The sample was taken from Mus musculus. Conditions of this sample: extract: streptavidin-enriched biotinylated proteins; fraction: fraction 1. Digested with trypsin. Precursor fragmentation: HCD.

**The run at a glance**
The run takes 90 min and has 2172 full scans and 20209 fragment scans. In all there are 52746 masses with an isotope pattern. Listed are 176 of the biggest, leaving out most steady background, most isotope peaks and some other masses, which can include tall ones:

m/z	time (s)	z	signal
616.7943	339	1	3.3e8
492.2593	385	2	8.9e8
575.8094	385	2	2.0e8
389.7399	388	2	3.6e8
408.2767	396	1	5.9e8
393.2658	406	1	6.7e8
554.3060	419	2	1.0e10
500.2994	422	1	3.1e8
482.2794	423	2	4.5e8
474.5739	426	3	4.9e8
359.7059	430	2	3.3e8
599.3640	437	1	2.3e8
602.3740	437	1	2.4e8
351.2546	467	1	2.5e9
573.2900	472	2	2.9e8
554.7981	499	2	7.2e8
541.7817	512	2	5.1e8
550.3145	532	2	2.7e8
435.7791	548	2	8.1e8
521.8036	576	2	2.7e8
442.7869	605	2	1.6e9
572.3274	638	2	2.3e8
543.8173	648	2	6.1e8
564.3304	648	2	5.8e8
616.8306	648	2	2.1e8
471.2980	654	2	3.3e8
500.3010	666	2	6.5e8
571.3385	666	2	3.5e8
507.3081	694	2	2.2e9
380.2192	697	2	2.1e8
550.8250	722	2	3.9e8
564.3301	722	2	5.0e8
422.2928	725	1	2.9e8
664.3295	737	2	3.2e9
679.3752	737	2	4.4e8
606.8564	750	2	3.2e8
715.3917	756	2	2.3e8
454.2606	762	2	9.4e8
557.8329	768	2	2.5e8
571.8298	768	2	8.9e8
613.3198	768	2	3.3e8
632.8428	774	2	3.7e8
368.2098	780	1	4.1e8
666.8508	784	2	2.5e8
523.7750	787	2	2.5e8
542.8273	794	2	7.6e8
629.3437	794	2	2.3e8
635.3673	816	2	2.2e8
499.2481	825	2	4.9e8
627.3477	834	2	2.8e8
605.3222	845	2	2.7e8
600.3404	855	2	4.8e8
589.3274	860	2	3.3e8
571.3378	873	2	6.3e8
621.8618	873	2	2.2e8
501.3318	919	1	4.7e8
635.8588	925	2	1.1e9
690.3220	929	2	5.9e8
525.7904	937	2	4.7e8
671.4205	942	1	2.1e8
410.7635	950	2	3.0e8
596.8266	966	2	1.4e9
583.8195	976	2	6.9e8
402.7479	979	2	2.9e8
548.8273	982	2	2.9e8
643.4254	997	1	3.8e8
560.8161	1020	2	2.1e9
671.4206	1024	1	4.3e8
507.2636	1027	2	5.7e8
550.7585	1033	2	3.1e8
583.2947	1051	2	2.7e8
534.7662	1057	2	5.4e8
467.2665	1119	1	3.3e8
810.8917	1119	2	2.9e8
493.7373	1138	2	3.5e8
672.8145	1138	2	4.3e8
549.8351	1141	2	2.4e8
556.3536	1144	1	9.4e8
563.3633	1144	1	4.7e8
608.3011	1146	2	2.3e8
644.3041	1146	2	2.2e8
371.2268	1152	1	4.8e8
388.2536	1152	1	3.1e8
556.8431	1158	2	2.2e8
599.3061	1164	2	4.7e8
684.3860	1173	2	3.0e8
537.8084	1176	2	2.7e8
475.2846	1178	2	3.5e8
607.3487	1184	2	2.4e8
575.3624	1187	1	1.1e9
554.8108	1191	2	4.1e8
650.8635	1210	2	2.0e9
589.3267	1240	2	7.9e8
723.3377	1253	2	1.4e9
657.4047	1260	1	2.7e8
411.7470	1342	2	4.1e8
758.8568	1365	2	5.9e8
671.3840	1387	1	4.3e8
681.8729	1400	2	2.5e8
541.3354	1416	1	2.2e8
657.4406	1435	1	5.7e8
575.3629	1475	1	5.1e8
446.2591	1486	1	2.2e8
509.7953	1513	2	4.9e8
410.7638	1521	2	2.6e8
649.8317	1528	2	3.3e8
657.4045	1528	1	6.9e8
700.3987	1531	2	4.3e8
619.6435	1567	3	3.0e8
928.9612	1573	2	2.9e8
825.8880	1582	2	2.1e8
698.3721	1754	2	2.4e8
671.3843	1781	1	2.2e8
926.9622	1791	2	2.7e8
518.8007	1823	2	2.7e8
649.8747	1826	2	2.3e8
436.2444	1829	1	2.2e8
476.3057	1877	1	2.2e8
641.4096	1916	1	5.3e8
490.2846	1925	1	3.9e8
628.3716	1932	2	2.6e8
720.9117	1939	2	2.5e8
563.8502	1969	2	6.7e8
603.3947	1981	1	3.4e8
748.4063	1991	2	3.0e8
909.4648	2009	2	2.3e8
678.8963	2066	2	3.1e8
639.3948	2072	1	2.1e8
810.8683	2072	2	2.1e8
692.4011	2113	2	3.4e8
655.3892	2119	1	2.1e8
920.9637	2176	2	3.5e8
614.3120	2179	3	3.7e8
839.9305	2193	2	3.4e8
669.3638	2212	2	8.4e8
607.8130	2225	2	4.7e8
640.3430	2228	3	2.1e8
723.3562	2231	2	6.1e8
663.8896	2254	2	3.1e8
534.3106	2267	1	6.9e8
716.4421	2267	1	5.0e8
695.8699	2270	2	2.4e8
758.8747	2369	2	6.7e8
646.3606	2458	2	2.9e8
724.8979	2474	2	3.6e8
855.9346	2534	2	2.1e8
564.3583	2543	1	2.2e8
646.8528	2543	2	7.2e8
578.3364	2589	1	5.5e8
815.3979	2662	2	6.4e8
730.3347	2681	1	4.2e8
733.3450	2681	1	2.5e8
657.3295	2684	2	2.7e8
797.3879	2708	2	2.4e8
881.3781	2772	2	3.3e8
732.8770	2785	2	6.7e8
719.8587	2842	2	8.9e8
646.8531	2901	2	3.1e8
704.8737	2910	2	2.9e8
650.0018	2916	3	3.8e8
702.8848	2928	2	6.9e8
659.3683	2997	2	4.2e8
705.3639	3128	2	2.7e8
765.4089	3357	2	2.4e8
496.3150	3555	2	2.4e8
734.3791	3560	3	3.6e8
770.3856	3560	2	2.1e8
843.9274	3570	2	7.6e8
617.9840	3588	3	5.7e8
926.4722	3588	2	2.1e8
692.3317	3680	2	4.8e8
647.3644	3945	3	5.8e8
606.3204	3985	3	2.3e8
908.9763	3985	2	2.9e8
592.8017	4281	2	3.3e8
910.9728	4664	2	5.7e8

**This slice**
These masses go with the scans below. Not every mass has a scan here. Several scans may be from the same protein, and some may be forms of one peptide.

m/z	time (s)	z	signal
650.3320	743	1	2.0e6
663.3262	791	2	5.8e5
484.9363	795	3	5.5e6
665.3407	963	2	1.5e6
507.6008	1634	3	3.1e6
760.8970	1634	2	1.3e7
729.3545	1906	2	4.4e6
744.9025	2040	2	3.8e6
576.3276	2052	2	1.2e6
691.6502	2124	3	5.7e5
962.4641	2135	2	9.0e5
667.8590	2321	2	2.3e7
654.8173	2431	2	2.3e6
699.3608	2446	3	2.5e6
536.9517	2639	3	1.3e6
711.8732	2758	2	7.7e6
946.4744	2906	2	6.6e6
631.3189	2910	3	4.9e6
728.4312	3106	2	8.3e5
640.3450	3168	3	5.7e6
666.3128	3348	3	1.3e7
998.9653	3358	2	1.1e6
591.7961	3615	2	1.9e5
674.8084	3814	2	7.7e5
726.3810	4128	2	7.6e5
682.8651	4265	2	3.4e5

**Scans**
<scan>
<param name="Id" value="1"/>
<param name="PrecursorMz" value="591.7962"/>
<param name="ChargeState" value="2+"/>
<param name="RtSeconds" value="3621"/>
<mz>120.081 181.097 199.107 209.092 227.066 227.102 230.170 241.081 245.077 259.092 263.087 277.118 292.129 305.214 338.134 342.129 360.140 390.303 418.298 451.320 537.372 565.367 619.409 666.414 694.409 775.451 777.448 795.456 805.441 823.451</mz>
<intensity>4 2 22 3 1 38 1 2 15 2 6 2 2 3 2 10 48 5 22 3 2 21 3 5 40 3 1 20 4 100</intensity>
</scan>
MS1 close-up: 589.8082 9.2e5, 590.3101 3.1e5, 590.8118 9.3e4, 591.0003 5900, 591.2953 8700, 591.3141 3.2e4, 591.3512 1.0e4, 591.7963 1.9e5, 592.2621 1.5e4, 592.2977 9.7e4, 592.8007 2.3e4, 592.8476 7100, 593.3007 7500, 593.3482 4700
Ranking:
* [TMTpro]-LFEEPED (98%)
Peaks accounted for: y2 263.087, y3 360.140, b1 418.298, b2 565.367, b3 694.409, b4 823.451, y2-H2O 245.077, y3-H2O 342.129, b4-H2O 805.441, a1 390.303, a2 537.372, a3 666.414, a4 795.456, EP-CO internal 199.107, EP-H2O internal 209.092, EP internal 227.102, EE-H2O internal 241.081, EE internal 259.092, FE internal 277.118, imm. F 120.081, cleaved tag 305.214

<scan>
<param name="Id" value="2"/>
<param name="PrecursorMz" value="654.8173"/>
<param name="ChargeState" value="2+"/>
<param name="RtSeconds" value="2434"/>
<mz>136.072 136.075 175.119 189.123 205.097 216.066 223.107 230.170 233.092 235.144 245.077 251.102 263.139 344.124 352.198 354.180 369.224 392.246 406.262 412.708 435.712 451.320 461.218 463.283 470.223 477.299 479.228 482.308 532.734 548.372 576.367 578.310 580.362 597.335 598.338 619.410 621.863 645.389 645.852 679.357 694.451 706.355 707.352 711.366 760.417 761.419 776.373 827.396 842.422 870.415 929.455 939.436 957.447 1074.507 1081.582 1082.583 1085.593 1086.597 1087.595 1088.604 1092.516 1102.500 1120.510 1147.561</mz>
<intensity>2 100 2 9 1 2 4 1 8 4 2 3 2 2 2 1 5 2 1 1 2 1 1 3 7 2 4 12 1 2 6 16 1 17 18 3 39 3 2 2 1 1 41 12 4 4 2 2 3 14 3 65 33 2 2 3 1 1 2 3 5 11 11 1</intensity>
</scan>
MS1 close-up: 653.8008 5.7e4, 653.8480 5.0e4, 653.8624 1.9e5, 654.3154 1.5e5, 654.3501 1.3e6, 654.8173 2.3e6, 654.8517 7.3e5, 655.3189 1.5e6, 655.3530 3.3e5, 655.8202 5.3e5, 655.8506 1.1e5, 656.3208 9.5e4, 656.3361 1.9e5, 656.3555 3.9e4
Ranking:
* [TMTpro]-SADEYSYVA (99%)
Peaks accounted for: y2 189.123, b1 392.246, b2 463.283, b3 578.310, b4 707.352, b5 870.415, b6 957.447, b7 1120.510, b6-H2O 939.436, b7-H2O 1102.500, a4 679.357, a5 842.422, a6 929.455, a7 1092.516, YS-CO internal 223.107, YS-H2O internal 233.092, YV-CO internal 235.144, DE internal 245.077, YS internal 251.102, YV internal 263.139, imm. Y 136.075

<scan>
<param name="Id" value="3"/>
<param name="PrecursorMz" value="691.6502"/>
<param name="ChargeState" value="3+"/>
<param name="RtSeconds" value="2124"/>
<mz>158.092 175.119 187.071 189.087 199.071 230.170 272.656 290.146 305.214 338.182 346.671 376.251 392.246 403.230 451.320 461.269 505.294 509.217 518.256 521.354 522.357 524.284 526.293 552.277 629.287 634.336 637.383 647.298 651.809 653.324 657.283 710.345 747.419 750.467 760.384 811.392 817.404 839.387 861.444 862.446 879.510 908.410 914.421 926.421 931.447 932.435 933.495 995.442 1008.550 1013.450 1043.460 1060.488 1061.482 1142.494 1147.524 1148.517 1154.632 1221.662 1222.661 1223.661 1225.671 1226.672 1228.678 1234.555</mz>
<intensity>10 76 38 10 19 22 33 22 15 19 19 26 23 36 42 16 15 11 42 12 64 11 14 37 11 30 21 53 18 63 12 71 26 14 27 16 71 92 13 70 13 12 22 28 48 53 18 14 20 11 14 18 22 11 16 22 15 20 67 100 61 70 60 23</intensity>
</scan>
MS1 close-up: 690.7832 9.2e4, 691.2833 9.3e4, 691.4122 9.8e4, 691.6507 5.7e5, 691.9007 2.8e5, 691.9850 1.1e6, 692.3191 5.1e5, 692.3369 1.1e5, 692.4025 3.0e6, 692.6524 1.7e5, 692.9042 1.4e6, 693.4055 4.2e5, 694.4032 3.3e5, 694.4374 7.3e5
Ranking:
* [TMTpro]-SC[Carbamidomethyl]TGESSENGLEDIDR (99%)
Peaks accounted for: y1 175.119, y2 290.146, y3 403.230, y4 518.256, y5 647.298, y6 760.384, y7 817.404, y8 931.447, y9 1060.488, y10 1147.524, y11 1234.555, b1 392.246, b2 552.277, b3 653.324, b4 710.345, b5 839.387, b6 926.421, b7 1013.450, b8 1142.494, y1-NH3 158.092, y5-H2O 629.287, y8-NH3 914.421, y9-NH3 1043.460, b6-H2O 908.410, b7-H2O 995.442, a2 524.284, a5 811.392, GE internal 187.071, cleaved tag 305.214

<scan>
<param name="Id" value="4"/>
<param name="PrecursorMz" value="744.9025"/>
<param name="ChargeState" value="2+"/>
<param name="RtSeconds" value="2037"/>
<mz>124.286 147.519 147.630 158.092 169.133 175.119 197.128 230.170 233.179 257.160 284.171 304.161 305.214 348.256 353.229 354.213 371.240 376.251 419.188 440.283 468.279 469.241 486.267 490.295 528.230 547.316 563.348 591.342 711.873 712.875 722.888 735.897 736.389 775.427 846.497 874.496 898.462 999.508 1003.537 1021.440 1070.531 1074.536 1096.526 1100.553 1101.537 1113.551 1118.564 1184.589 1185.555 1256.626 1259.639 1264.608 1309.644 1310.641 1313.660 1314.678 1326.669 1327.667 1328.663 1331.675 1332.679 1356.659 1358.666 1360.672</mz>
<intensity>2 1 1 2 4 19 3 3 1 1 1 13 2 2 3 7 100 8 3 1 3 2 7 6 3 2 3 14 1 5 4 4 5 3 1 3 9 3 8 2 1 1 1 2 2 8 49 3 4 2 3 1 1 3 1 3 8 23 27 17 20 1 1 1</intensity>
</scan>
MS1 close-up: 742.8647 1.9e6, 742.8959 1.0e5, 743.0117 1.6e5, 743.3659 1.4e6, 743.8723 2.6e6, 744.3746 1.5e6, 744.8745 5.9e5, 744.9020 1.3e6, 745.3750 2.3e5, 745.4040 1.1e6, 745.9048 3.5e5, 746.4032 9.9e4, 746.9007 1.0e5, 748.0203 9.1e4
Ranking:
* [TMTpro]-ANTPSVEDPVR (99%)
Peaks accounted for: y1 175.119, y3 371.240, y4 486.267, y8 898.462, y9 999.508, y10 1113.551, b1 376.251, b2 490.295, b3 591.342, b5 775.427, b6 874.496, b7 1003.537, b8 1118.564, b10 1314.678, y1-NH3 158.092, y2-NH3 257.160, y3-H2O 353.229, y3-NH3 354.213, y4-NH3 469.241, y10-NH3 1096.526, b8-H2O 1100.553, b8-NH3 1101.537, a1 348.256, a3 563.348, a6 846.497, parent-H2O^2+ 735.897, parent-NH3^2+ 736.389, PV-CO internal 169.133, PV internal 197.128, PSVED internal 528.230, cleaved tag 305.214

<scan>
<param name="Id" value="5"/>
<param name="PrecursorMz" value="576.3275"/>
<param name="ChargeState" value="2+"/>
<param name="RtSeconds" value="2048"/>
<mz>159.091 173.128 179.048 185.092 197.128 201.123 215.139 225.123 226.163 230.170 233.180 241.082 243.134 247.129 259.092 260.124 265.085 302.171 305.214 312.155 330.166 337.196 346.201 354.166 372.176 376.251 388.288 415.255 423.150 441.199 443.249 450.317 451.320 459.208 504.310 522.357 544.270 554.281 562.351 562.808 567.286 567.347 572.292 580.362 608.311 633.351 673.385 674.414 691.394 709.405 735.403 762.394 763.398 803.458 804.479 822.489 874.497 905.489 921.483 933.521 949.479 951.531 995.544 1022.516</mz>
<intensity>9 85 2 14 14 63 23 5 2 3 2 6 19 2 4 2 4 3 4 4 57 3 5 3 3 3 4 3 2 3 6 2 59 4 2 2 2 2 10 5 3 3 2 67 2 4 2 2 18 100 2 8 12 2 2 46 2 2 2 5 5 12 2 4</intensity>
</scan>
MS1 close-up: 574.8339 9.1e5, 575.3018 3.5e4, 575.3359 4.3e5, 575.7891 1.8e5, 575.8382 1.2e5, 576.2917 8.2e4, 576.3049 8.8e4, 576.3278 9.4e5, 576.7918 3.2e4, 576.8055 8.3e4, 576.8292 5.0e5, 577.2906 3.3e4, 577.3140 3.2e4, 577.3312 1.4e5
Ranking:
* SLEIEEK[TMTpro] (98%)
Peaks accounted for: y1 451.320, y2 580.362, y3 709.405, y4 822.489, y5 951.531, b2 201.123, b3 330.166, b4 443.249, b5 572.292, y2-H2O 562.351, y3-H2O 691.394, y4-H2O 804.479, y5-H2O 933.521, b3-H2O 312.155, b5-H2O 554.281, a2 173.128, a3 302.171, a4 415.255, LE-CO internal 215.139, LE-H2O internal 225.123, EE-H2O internal 241.082, LE internal 243.134, EE internal 259.092, EIE-H2O internal 354.166, EIE internal 372.176, cleaved tag 305.214

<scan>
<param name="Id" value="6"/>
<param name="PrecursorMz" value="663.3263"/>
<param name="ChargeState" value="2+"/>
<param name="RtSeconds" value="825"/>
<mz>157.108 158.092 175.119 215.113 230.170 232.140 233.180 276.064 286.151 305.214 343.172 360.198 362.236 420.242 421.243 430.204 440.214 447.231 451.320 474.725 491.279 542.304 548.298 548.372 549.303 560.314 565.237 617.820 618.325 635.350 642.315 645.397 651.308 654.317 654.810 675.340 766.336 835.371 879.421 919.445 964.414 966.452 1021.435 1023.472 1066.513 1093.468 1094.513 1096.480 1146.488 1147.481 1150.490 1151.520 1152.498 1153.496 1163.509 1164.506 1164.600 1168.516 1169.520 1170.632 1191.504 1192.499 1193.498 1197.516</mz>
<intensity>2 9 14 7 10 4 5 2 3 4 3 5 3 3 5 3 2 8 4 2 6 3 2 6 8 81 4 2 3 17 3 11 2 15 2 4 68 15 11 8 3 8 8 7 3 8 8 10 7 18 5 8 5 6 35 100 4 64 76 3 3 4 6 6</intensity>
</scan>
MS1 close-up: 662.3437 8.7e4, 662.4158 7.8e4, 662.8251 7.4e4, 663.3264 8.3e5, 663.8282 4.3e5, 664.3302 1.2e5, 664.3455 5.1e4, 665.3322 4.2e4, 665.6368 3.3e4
Ranking:
* [TMTpro]-GEC[Carbamidomethyl]DISGAGR (99%)
Peaks accounted for: y1 175.119, y2 232.140, y4 360.198, y5 447.231, y6 560.314, y7 675.340, y8 835.371, y9 964.414, b1 362.236, b2 491.279, b3 651.308, b4 766.336, b5 879.421, b6 966.452, b7 1023.472, b8 1094.513, y1-H2O 157.108, y1-NH3 158.092, y2-NH3 215.113, y3-NH3 286.151, y4-NH3 343.172, y5-NH3 430.204, y6-H2O 542.304, a8 1066.513, parent-H2O^2+ 654.317, parent-NH3^2+ 654.810, cleaved tag 305.214

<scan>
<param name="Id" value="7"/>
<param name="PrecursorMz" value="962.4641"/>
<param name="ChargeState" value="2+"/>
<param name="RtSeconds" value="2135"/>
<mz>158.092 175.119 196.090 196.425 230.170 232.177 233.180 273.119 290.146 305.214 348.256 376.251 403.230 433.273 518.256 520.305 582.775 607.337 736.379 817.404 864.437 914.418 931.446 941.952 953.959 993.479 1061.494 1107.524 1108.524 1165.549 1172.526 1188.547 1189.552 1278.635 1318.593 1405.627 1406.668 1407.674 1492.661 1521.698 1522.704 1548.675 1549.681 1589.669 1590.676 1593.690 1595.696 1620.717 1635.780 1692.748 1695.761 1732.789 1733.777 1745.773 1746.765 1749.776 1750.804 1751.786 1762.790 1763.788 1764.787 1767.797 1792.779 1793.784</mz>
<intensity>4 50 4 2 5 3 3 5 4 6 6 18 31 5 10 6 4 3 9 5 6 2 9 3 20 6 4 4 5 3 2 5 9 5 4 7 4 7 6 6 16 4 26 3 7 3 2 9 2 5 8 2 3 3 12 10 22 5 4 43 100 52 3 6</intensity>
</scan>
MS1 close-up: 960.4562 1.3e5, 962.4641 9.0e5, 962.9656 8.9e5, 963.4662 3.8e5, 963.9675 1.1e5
Ranking:
* [TMTpro]-AGSSEQENGLEDIDR (99%)
Peaks accounted for: y1 175.119, y2 290.146, y3 403.230, y4 518.256, y7 817.404, y8 931.446, y10 1188.547, y14 1548.675, b1 376.251, b2 433.273, b3 520.305, b4 607.337, b5 736.379, b6 864.437, b7 993.479, b8 1107.524, b11 1406.668, b12 1521.698, y1-NH3 158.092, y2-NH3 273.119, y8-NH3 914.418, b14-NH3 1732.789, a1 348.256, cleaved tag 305.214

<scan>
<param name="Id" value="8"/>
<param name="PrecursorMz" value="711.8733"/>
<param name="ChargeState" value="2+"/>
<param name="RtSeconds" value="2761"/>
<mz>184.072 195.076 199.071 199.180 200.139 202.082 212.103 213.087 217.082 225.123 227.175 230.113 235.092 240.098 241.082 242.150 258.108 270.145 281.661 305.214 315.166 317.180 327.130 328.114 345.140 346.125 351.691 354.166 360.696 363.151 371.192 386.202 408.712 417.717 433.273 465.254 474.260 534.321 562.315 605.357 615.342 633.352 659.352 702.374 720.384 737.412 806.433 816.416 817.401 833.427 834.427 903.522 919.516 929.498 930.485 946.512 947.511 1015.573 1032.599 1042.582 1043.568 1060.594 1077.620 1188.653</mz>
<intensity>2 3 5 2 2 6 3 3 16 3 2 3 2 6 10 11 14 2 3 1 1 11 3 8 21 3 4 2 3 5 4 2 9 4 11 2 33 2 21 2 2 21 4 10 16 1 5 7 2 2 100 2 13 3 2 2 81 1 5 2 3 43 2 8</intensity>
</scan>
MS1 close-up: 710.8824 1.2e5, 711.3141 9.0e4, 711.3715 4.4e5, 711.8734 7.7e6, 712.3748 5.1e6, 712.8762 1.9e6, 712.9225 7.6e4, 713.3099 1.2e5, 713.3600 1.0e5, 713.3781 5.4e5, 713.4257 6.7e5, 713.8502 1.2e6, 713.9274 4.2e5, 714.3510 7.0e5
Ranking:
* [TMTpro]-QEASNLLQES (99%)
Peaks accounted for: y2 235.092, y3 363.151, b1 433.273, b2 562.315, b3 633.352, b4 720.384, b5 834.427, b6 947.511, b7 1060.594, b8 1188.653, y2-H2O 217.082, y3-H2O 345.140, y3-NH3 346.125, b3-H2O 615.342, b4-H2O 702.374, b5-H2O 816.416, b5-NH3 817.401, b6-H2O 929.498, b6-NH3 930.485, b7-H2O 1042.582, b7-NH3 1043.568, a2 534.321, a3 605.357, a5 806.433, a6 919.516, a7 1032.599, SN-H2O internal 184.072, LL-CO internal 199.180, SN internal 202.082, LL internal 227.175, QE-CO internal 230.113, QE-H2O internal 240.098, LQ internal 242.150, QE internal 258.108, SNL internal 315.166, LQE internal 371.192, ASNL internal 386.202, cleaved tag 305.214

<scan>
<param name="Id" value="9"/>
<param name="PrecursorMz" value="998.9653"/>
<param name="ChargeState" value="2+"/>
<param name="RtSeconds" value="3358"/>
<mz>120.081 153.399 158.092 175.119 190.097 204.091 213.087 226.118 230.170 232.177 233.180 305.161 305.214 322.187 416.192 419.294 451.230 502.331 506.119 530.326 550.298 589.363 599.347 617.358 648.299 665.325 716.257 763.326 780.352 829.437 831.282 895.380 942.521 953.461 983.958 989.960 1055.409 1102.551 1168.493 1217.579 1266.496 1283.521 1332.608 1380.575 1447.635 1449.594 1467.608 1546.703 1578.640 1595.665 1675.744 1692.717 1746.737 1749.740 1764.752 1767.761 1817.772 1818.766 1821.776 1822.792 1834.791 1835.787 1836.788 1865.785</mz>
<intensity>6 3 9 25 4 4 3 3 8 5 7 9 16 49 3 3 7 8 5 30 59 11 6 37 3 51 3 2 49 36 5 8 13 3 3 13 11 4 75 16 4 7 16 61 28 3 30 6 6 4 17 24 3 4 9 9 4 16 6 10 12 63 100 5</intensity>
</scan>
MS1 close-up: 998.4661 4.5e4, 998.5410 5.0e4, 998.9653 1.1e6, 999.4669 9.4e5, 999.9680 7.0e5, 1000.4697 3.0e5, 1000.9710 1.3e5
Ranking:
* [TMTpro]-PQSPDLC[Carbamidomethyl]DDDVEFR (99%)
Peaks accounted for: y1 175.119, y2 322.187, y3 451.230, y4 550.298, y5 665.325, y6 780.352, y7 895.380, y8 1055.409, y9 1168.493, y10 1283.521, y11 1380.575, y12 1467.608, y13 1595.665, b2 530.326, b3 617.358, b5 829.437, b6 942.521, b7 1102.551, b8 1217.579, b9 1332.608, b10 1447.635, b11 1546.703, b12 1675.744, y1-NH3 158.092, y2-NH3 305.161, y5-NH3 648.299, y6-NH3 763.326, y10-NH3 1266.496, y12-H2O 1449.594, y13-NH3 1578.640, b3-H2O 599.347, a2 502.331, a3 589.363, parent-H2O^2+ 989.960, PD internal 213.087, C[Carbamidomethyl]DDD internal 506.119, PDLC[Carbamidomethyl]DD internal 716.257, imm. F 120.081, cleaved tag 305.214

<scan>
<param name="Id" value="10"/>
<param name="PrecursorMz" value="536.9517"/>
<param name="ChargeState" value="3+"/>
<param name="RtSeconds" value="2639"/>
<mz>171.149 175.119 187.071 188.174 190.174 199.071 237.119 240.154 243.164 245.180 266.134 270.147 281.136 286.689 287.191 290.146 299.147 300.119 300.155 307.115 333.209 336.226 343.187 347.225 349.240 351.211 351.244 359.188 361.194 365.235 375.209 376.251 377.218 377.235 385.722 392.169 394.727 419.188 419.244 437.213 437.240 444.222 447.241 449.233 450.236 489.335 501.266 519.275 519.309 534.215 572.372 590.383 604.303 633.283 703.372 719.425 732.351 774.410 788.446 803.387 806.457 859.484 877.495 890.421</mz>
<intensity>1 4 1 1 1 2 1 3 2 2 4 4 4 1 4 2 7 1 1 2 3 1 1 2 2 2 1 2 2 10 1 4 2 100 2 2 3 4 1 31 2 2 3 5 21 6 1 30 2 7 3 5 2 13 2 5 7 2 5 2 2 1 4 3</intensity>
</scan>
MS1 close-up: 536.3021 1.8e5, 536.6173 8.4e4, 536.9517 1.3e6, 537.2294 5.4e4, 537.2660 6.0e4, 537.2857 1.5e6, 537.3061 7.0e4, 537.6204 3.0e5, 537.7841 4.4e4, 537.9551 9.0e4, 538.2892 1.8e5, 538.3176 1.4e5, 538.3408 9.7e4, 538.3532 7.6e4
Ranking:
* [TMTpro]-ALTESAVVDEDR (99%)
Peaks accounted for: y1 175.119, y2 290.146, y3 419.188, y4 534.215, y5 633.283, y6 732.351, y7 803.387, y8 890.421, b1 376.251, b2 489.335, b3 590.383, b4 719.425, b5 806.457, b6 877.495, b3-H2O 572.372, b5-H2O 788.446, b6-H2O 859.484

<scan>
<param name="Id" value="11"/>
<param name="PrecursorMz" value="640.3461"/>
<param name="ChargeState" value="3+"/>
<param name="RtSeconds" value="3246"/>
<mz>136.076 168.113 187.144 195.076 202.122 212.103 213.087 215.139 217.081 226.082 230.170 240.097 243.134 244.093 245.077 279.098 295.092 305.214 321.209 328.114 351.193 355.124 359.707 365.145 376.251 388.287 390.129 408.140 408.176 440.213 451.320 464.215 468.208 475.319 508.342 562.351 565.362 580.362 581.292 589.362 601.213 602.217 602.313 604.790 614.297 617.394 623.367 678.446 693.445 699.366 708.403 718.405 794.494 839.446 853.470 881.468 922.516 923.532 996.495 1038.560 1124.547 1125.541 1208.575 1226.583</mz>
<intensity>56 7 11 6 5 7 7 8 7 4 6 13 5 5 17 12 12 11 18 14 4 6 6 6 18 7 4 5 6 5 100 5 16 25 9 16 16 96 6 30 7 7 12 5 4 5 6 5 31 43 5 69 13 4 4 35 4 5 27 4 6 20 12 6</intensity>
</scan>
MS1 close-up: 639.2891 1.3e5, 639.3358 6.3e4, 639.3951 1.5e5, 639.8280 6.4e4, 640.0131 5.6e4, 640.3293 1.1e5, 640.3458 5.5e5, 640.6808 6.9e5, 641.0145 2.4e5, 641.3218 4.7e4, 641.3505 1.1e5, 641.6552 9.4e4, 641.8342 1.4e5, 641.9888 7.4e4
Ranking:
* [TMTpro]-AVNEYDETLEK[TMTpro] (99%)
Peaks accounted for: y1 451.320, y2 580.362, y3 693.445, y4 794.494, y5 923.532, y6 1038.560, b1 376.251, b2 475.319, b3 589.362, b4 718.405, b5 881.468, b6 996.495, b7 1125.541, b8 1226.583, y2-H2O 562.351, b8-H2O 1208.575, a5 853.470, TL-CO internal 187.144, TL internal 215.139, DE-CO internal 217.081, NE-H2O internal 226.082, LE internal 243.134, NE internal 244.093, DE internal 245.077, YD internal 279.098, EYD-H2O internal 390.129, EYD internal 408.140, imm. Y 136.076, cleaved tag 305.214

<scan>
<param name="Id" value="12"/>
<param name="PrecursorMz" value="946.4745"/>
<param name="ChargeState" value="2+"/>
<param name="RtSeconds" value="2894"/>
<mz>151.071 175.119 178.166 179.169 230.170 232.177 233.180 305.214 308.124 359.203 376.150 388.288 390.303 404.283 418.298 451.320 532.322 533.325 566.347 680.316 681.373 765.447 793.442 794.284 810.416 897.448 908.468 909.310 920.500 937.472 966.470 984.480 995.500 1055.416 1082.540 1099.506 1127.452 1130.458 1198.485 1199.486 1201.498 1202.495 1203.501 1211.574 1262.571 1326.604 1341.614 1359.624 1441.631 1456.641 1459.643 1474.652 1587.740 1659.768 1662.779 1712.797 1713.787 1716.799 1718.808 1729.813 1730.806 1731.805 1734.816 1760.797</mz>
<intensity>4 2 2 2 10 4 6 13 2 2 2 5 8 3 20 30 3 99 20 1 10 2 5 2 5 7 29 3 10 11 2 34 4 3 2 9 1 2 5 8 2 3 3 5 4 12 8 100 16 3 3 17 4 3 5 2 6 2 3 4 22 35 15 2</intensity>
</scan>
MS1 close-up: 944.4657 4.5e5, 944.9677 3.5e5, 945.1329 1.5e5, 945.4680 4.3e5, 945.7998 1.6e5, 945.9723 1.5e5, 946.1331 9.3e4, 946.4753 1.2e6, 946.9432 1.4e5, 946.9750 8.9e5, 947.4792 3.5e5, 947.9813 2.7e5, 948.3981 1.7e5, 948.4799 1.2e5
Ranking:
* [TMTpro]-LDPYDSSEDDK[TMTpro] (99%)
Peaks accounted for: y1 451.320, y2 566.347, y3 681.373, y4 810.416, y5 897.448, y6 984.480, y7 1099.506, y8 1262.571, y9 1359.624, y9^2+ 680.316, y10 1474.652, b1 418.298, b2 533.325, b4 793.442, b5 908.468, b6 995.500, b7 1082.540, b8 1211.574, b9 1326.604, b10 1441.631, y6-H2O 966.470, y9-H2O 1341.614, y10-H2O 1456.641, a1 390.303, a4 765.447, parent-H2O^2+ 937.472, DPY internal 376.150, cleaved tag 305.214

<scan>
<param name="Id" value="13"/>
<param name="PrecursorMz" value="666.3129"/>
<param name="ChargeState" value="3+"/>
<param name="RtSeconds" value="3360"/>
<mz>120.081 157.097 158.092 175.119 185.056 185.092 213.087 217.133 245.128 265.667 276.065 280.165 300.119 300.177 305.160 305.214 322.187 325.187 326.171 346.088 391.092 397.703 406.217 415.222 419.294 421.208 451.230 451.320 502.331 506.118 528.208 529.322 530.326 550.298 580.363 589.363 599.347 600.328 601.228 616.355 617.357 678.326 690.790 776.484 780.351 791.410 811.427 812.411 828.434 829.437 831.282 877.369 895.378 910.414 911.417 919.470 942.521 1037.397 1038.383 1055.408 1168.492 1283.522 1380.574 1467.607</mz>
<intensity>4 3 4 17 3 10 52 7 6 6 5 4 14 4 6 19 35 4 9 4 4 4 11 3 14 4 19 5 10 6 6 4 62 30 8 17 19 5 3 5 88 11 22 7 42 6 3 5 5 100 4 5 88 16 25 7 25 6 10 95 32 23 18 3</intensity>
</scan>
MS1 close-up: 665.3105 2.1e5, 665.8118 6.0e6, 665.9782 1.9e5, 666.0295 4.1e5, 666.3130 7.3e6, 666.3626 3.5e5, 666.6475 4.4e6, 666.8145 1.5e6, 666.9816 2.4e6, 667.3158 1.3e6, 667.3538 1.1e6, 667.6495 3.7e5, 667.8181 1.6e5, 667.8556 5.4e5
The same neutral mass as scan 9, in a different charge state and at about the same time. Shared peaks include scan 9's y4, y6, y7, y8, y9, y10, y11 and y12.
Ranking:
* [TMTpro]-PQSPDLC[Carbamidomethyl]DDDVEFR (99%)
Peaks accounted for: y1 175.119, y2 322.187, y3 451.230, y4 550.298, y6 780.351, y7 895.378, y8 1055.408, y8^2+ 528.208, y9 1168.492, y10 1283.522, y11 1380.574, y11^2+ 690.790, y12 1467.607, b2 530.326, b3 617.357, b5 829.437, b6 942.521, y1-NH3 158.092, y2-NH3 305.160, y7-H2O 877.369, y8-H2O 1037.397, y8-NH3 1038.383, b3-H2O 599.347, b3-NH3 600.328, b5-H2O 811.427, b5-NH3 812.411, a2 502.331, a3 589.363, SP-CO internal 157.097, SP internal 185.092, PD internal 213.087, C[Carbamidomethyl]D internal 276.065, SPD internal 300.119, PDL internal 326.171, DDD internal 346.088, C[Carbamidomethyl]DD internal 391.092, C[Carbamidomethyl]DDD internal 506.118, PDLC[Carbamidomethyl]D internal 601.228, imm. F 120.081, cleaved tag 305.214

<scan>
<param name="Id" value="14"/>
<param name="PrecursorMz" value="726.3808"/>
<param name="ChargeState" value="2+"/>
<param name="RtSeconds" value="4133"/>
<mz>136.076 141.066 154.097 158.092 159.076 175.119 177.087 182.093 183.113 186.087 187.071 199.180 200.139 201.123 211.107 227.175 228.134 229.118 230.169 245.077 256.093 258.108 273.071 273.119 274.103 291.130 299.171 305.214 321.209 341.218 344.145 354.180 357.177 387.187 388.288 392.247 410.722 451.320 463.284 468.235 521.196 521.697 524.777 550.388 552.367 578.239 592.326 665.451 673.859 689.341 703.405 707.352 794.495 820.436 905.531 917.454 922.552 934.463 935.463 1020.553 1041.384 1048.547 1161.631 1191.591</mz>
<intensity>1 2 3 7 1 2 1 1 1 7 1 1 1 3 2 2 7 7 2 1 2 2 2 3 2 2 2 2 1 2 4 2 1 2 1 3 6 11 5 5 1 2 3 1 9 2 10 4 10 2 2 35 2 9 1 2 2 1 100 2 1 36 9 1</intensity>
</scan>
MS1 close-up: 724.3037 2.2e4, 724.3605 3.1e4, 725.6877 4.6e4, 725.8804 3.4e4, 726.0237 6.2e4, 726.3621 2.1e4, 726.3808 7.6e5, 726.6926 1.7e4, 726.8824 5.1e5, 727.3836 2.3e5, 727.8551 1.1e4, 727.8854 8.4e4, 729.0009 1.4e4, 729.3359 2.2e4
Ranking:
* [TMTpro]-SAEDLDLLNAS (99%)
Peaks accounted for: y2 177.087, y3 291.130, b1 392.247, b2 463.284, b3 592.326, b4 707.352, b5 820.436, b6 935.463, b7 1048.547, b8 1161.631, y2-H2O 159.076, y3-H2O 273.119, y3-NH3 274.103, y4-NH3 387.187, b4-H2O 689.341, b6-H2O 917.454, a7 1020.553, NA-CO internal 158.092, NA internal 186.087, LL-CO internal 199.180, LN-CO internal 200.139, DL-CO internal 201.123, LL internal 227.175, LN internal 228.134, DL internal 229.118, ED internal 245.077, LNA internal 299.171, LLN internal 341.218, DLD internal 344.145, cleaved tag 305.214

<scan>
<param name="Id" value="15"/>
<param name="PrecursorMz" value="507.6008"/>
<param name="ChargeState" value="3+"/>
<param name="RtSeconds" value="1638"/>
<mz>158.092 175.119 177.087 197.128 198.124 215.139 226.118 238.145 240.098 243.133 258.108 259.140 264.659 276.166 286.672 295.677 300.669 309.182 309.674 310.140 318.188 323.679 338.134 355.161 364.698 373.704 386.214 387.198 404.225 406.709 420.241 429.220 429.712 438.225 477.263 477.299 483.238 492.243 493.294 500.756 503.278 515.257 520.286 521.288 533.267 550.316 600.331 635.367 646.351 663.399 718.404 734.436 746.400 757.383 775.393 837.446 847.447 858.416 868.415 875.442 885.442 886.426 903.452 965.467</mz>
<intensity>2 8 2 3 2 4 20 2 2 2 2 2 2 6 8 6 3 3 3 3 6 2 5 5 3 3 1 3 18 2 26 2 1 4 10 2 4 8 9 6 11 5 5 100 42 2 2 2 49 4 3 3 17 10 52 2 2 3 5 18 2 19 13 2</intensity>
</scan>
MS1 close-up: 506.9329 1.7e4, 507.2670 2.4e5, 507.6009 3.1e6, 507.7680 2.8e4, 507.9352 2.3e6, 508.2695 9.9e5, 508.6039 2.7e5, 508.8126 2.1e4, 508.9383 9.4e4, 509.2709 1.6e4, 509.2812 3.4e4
Ranking:
* [TMTpro]-DTPQELEQTR (99%)
Peaks accounted for: y1 175.119, y2 276.166, y3 404.225, y4 533.267, y5 646.351, y5^2+ 323.679, y6 775.393, y7 903.452, y8^2+ 500.756, b1 420.241, b2 521.288, b4 746.400, b5 875.442, y1-NH3 158.092, y2-NH3 259.140, y3-H2O 386.214, y3-NH3 387.198, y4-H2O 515.257, y6-H2O 757.383, y7-H2O 885.442, y7-NH3 886.426, y8-NH3^2+ 492.243, b2-H2O 503.278, b3-H2O 600.331, b5-NH3 858.416, a2 493.294, a4 718.404, a5 847.447, PQ-CO internal 198.124, EL-CO internal 215.139, PQ internal 226.118, QE-H2O internal 240.098, EL internal 243.133, QE internal 258.108, PQE internal 355.161

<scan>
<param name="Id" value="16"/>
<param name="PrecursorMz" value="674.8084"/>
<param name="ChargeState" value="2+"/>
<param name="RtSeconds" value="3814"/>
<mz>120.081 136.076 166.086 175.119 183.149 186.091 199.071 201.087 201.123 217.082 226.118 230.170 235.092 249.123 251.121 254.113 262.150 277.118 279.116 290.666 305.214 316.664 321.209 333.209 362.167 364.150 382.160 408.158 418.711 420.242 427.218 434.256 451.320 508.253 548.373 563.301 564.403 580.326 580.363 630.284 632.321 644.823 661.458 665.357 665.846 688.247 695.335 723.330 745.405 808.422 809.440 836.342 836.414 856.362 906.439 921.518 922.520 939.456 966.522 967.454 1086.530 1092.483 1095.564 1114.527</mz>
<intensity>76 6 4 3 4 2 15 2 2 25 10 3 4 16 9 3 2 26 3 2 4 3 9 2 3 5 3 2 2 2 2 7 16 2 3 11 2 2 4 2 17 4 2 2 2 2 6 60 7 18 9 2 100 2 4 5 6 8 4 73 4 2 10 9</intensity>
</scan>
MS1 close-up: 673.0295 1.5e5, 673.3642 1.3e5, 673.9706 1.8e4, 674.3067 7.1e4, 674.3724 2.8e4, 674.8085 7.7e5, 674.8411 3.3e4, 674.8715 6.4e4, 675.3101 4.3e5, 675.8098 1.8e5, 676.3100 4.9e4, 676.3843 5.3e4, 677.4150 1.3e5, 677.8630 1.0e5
Ranking:
* [TMTpro]-EEC[Carbamidomethyl]LMFES (99%)
Peaks accounted for: y2 235.092, y3 382.160, b1 434.256, b2 563.301, b3 723.330, b4 836.414, b5 967.454, b6 1114.527, y2-H2O 217.082, y3-H2O 364.150, a3 695.335, a4 808.422, a5 939.456, a6 1086.530, FE-CO internal 249.123, MF-CO internal 251.121, FE internal 277.118, MF internal 279.116, MFE internal 408.158, imm. F 120.081, cleaved tag 305.214

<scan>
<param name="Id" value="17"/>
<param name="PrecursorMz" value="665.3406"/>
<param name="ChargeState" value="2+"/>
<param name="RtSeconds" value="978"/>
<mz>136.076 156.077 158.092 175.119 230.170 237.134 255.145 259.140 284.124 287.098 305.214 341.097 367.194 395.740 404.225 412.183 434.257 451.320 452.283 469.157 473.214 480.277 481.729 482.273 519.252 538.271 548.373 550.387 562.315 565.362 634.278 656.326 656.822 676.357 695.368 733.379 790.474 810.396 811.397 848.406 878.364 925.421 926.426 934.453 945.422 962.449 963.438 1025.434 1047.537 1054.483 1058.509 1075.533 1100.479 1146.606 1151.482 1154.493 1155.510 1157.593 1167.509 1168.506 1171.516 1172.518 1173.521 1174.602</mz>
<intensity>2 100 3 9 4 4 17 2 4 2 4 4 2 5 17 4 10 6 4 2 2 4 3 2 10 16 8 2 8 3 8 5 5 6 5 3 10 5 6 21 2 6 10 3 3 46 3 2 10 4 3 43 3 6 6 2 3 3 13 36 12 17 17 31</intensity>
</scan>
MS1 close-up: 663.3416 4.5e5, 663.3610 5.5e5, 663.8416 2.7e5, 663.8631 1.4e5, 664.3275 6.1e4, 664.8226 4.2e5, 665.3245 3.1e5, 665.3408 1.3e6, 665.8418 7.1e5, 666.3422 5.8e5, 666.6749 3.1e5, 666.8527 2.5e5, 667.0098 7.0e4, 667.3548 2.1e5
Ranking: none found

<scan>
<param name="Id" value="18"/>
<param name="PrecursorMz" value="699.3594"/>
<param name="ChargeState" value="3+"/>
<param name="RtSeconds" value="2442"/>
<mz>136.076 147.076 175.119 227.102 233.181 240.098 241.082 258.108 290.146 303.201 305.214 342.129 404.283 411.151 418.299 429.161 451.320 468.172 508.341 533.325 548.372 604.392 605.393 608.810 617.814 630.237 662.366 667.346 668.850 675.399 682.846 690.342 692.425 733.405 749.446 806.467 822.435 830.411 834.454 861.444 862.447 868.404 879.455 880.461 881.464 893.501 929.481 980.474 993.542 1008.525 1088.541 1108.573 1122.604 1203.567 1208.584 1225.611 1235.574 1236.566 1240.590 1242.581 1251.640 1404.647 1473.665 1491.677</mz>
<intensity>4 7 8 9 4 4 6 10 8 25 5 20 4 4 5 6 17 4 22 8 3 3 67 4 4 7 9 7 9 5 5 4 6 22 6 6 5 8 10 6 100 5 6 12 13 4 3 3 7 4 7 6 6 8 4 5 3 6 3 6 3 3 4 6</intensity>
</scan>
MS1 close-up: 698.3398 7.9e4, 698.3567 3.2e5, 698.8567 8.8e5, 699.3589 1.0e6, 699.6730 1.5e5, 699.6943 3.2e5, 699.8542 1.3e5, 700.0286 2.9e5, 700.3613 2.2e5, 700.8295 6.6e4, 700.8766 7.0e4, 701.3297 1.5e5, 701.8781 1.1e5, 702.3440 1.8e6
Ranking:
* [TMTpro]-LDEAEPEDSGGSPGK[TMTpro] (99%)
Peaks accounted for: y1 451.320, y2 508.341, y3 605.393, y3^2+ 303.201, y4 692.425, y5 749.446, y6 806.467, y7 893.501, y8 1008.525, y10^2+ 617.814, b1 418.299, b2 533.325, b3 662.366, b4 733.405, b5 862.447, b7 1088.541, b8 1203.567, b11 1404.647, b12 1491.677, y4-NH3 675.399, y10-H2O^2+ 608.810, b12-H2O 1473.665, a5 834.454, EP internal 227.102, PED internal 342.129, PEDS internal 429.161, cleaved tag 305.214

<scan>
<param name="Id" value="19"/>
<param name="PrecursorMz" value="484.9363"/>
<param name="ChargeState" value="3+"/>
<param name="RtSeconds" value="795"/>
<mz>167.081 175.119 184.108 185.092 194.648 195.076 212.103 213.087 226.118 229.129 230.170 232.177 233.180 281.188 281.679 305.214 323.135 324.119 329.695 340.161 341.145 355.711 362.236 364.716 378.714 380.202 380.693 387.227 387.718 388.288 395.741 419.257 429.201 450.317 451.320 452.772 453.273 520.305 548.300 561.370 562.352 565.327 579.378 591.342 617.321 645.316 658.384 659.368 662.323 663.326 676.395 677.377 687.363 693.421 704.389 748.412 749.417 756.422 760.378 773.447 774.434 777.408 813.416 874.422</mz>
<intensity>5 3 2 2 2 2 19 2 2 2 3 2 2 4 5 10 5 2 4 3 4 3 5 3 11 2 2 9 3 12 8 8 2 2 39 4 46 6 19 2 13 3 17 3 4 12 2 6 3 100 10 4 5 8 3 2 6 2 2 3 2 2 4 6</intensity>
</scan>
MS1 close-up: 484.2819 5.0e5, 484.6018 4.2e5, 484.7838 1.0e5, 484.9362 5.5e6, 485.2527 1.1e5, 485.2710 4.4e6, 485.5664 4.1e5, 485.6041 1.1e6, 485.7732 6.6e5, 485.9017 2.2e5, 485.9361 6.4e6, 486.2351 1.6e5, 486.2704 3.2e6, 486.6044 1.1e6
Ranking:
* [TMTpro]-GGEDPNQK[TMTpro] (99%)
Peaks accounted for: y1 451.320, y2 579.378, y3 693.421, y4^2+ 395.741, b1 362.236, b2 419.257, b3 548.300, b4 663.326, b5 760.378, b6 874.422, y2-H2O 561.370, y2-NH3 562.352, y2-NH3^2+ 281.679, y3-NH3 676.395, y4-NH3 773.447, y4-NH3^2+ 387.227, b4-H2O 645.316, a3 520.305, PN-CO internal 184.108, DP-CO internal 185.092, PN internal 212.103, DP internal 213.087, PNQ internal 340.161, cleaved tag 305.214

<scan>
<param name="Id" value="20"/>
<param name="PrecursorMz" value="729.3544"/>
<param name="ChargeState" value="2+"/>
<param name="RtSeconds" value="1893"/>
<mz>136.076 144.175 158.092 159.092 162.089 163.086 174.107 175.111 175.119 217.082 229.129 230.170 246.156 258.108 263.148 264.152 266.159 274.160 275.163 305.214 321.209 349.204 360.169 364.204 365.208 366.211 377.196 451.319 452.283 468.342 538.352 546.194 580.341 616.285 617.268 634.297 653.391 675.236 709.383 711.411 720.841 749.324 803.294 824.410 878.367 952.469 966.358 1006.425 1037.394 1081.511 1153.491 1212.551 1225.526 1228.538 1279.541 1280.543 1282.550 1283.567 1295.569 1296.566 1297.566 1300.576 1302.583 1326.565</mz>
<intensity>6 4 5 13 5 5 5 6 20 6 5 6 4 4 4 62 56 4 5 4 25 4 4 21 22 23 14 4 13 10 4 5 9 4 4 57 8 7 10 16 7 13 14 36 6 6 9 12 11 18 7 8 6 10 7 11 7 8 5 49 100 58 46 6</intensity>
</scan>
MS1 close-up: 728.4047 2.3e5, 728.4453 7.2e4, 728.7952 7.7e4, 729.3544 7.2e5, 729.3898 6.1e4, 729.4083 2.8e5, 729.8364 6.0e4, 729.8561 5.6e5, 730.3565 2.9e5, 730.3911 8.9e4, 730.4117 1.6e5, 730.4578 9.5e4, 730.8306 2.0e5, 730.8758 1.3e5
Ranking:
* [TMTpro]-FQEDQEMAR (99%)
Peaks accounted for: y1 175.119, y2 246.156, y3 377.196, y5 634.297, y6 749.324, y7 878.367, y8 1006.425, b1 452.283, b2 580.341, b3 709.383, b4 824.410, b5 952.469, b6 1081.511, b7 1212.551, y1-NH3 158.092, y2-NH3 229.129, y3-NH3 360.169, y5-H2O 616.285, y5-NH3 617.268, parent-NH3^2+ 720.841, cleaved tag 305.214

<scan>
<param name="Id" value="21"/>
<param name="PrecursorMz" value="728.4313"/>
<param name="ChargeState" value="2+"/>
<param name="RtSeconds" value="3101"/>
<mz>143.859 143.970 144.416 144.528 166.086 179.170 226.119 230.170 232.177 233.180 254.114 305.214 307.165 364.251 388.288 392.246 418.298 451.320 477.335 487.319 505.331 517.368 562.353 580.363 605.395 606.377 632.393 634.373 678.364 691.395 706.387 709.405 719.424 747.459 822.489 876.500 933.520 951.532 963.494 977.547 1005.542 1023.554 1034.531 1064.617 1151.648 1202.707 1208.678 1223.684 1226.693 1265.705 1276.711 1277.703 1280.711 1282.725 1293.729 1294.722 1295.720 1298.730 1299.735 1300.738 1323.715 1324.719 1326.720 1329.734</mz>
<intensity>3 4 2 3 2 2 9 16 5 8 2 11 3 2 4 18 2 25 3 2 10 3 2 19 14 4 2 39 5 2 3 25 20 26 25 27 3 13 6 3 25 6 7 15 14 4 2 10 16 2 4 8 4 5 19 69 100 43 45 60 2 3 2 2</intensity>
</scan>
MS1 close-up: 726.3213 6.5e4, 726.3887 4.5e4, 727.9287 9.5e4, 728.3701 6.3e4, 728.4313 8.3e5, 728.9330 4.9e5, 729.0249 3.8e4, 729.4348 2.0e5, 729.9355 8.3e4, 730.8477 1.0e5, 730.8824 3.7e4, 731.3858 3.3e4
Against scan 5, this peptide measures about 304.21 Da heavier. Recurring here: scan 5's y1, y2, y3, y4 and y5. Shifted by that mass: that scan's b2 to 505.331, b3 to 634.373, b4 to 747.459, b5 to 876.500.
Ranking:
* [TMTpro]-SLEIEEK[TMTpro] (99%)
Peaks accounted for: y1 451.320, y2 580.363, y3 709.405, y4 822.489, y5 951.532, y6 1064.617, b1 392.246, b2 505.331, b3 634.373, b4 747.459, b5 876.500, b6 1005.542, y2-H2O 562.353, y3-H2O 691.395, y5-H2O 933.520, b2-H2O 487.319, a1 364.251, a2 477.335, a3 606.377, a6 977.547, parent-H2O^2+ 719.424, cleaved tag 305.214

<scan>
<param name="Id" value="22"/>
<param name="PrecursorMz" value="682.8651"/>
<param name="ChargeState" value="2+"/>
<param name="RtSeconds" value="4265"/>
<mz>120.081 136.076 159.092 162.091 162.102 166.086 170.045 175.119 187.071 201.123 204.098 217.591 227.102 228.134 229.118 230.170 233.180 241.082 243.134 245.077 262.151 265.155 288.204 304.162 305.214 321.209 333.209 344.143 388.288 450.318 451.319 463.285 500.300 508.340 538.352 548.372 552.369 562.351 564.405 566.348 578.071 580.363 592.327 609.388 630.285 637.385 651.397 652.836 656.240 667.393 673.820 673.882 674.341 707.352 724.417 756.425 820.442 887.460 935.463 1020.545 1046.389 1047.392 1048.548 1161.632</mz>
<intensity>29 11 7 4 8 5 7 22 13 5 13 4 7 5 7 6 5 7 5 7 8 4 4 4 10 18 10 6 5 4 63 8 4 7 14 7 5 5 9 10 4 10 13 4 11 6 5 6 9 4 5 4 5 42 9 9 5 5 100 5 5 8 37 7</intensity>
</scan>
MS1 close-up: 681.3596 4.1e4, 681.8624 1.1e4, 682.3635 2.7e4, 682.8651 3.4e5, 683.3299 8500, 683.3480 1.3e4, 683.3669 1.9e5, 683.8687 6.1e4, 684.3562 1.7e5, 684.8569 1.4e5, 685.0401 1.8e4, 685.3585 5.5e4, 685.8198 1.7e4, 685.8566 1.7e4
Against scan 14, this peptide measures about 87.03 Da lighter. Recurring here: that scan's b2, b3, b4, b5, b6, b7 and b8. Moved by the same mass: that scan's y3 to 204.098 (y2 here).
Ranking:
* [TMTpro]-SAEDLDLLNA (99%)
Peaks accounted for: y2 204.098, b2 463.285, b3 592.327, b4 707.352, b5 820.442, b6 935.463, b7 1048.548, b8 1161.632, y2-NH3 187.071, DLD internal 344.143, cleaved tag 305.214

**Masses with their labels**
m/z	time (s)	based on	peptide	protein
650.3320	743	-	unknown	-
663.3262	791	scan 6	[TMTpro]-GEC[Carbamidomethyl]DISGAGR	Plppr4
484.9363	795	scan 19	[TMTpro]-GGEDPNQK[TMTpro]	Cul2
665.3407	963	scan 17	unknown	-
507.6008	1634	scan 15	[TMTpro]-DTPQELEQTR	Cul2
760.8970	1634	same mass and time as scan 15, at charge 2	[TMTpro]-DTPQELEQTR	Cul2
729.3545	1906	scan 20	[TMTpro]-FQEDQEMAR	Tcf25
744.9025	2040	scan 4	[TMTpro]-ANTPSVEDPVR	Plppr4
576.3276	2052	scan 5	SLEIEEK[TMTpro]	Ppp2r2a (or a close relative)
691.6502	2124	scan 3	[TMTpro]-SC[Carbamidomethyl]TGESSENGLEDIDR	Tcf25
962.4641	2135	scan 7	[TMTpro]-AGSSEQENGLEDIDR	a variant or close relative of Tcf25
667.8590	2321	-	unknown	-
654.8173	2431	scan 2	[TMTpro]-SADEYSYVA	Cul2
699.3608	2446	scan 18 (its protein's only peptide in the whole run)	[TMTpro]-LDEAEPEDSGGSPGK[TMTpro]	Chlsn (rests on one peptide)
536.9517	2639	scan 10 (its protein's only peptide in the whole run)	[TMTpro]-ALTESAVVDEDR	Serac1 (rests on one peptide)
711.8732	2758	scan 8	[TMTpro]-QEASNLLQES	Cul2
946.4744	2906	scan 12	[TMTpro]-LDPYDSSEDDK[TMTpro]	Septin4
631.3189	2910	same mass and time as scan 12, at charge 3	[TMTpro]-LDPYDSSEDDK[TMTpro]	Septin4
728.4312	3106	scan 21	[TMTpro]-SLEIEEK[TMTpro]	Ppp2r2a (or a close relative)
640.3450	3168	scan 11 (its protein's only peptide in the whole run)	[TMTpro]-AVNEYDETLEK[TMTpro]	Ift70b (or a close relative) (rests on one peptide)
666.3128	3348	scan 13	[TMTpro]-PQSPDLC[Carbamidomethyl]DDDVEFR	Septin4
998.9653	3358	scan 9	[TMTpro]-PQSPDLC[Carbamidomethyl]DDDVEFR	Septin4
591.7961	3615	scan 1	[TMTpro]-LFEEPED	Ppp2r2a (or a close relative)
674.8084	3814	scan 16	[TMTpro]-EEC[Carbamidomethyl]LMFES	Synj1
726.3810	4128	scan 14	[TMTpro]-SAEDLDLLNAS	Synj1
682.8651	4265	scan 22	[TMTpro]-SAEDLDLLNA	Synj1

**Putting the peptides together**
- Scans 1, 5 and 21: 2 peptides of Serine/threonine-protein phosphatase 2A 55 kDa regulatory subunit B alpha isoform (Ppp2r2a, Q6P1F6). These scans cover residues 89-95 and 268-274 of its 447 residues. Each could also come from a close relative.
- Scans 2, 8, 15 and 19: 4 peptides of Cullin-2 (Cul2, Q9D4H8). These scans cover residues 172-179, 221-230, 660-669 and 737-745 of its 745 residues.
- Scans 3, 7 and 20: 3 peptides of Ribosome quality control complex subunit TCF25 (Tcf25, Q8R3L2) or of its close relatives.
- Scans 4 and 6: 2 peptides of Phospholipid phosphatase-related protein type 4 (Plppr4, Q7TME0). These scans cover residues 11-20 and 421-431 of its 766 residues.
- Scans 9, 12 and 13: 2 peptides of Septin-4 (Septin4, P28661). These scans cover residues 66-79 and 112-122 of its 478 residues.
- Scans 14, 16 and 22: 3 peptides of Synaptojanin-1 (Synj1, Q8CHC4). These scans cover residues 28-35 and 820-830 of its 1574 residues.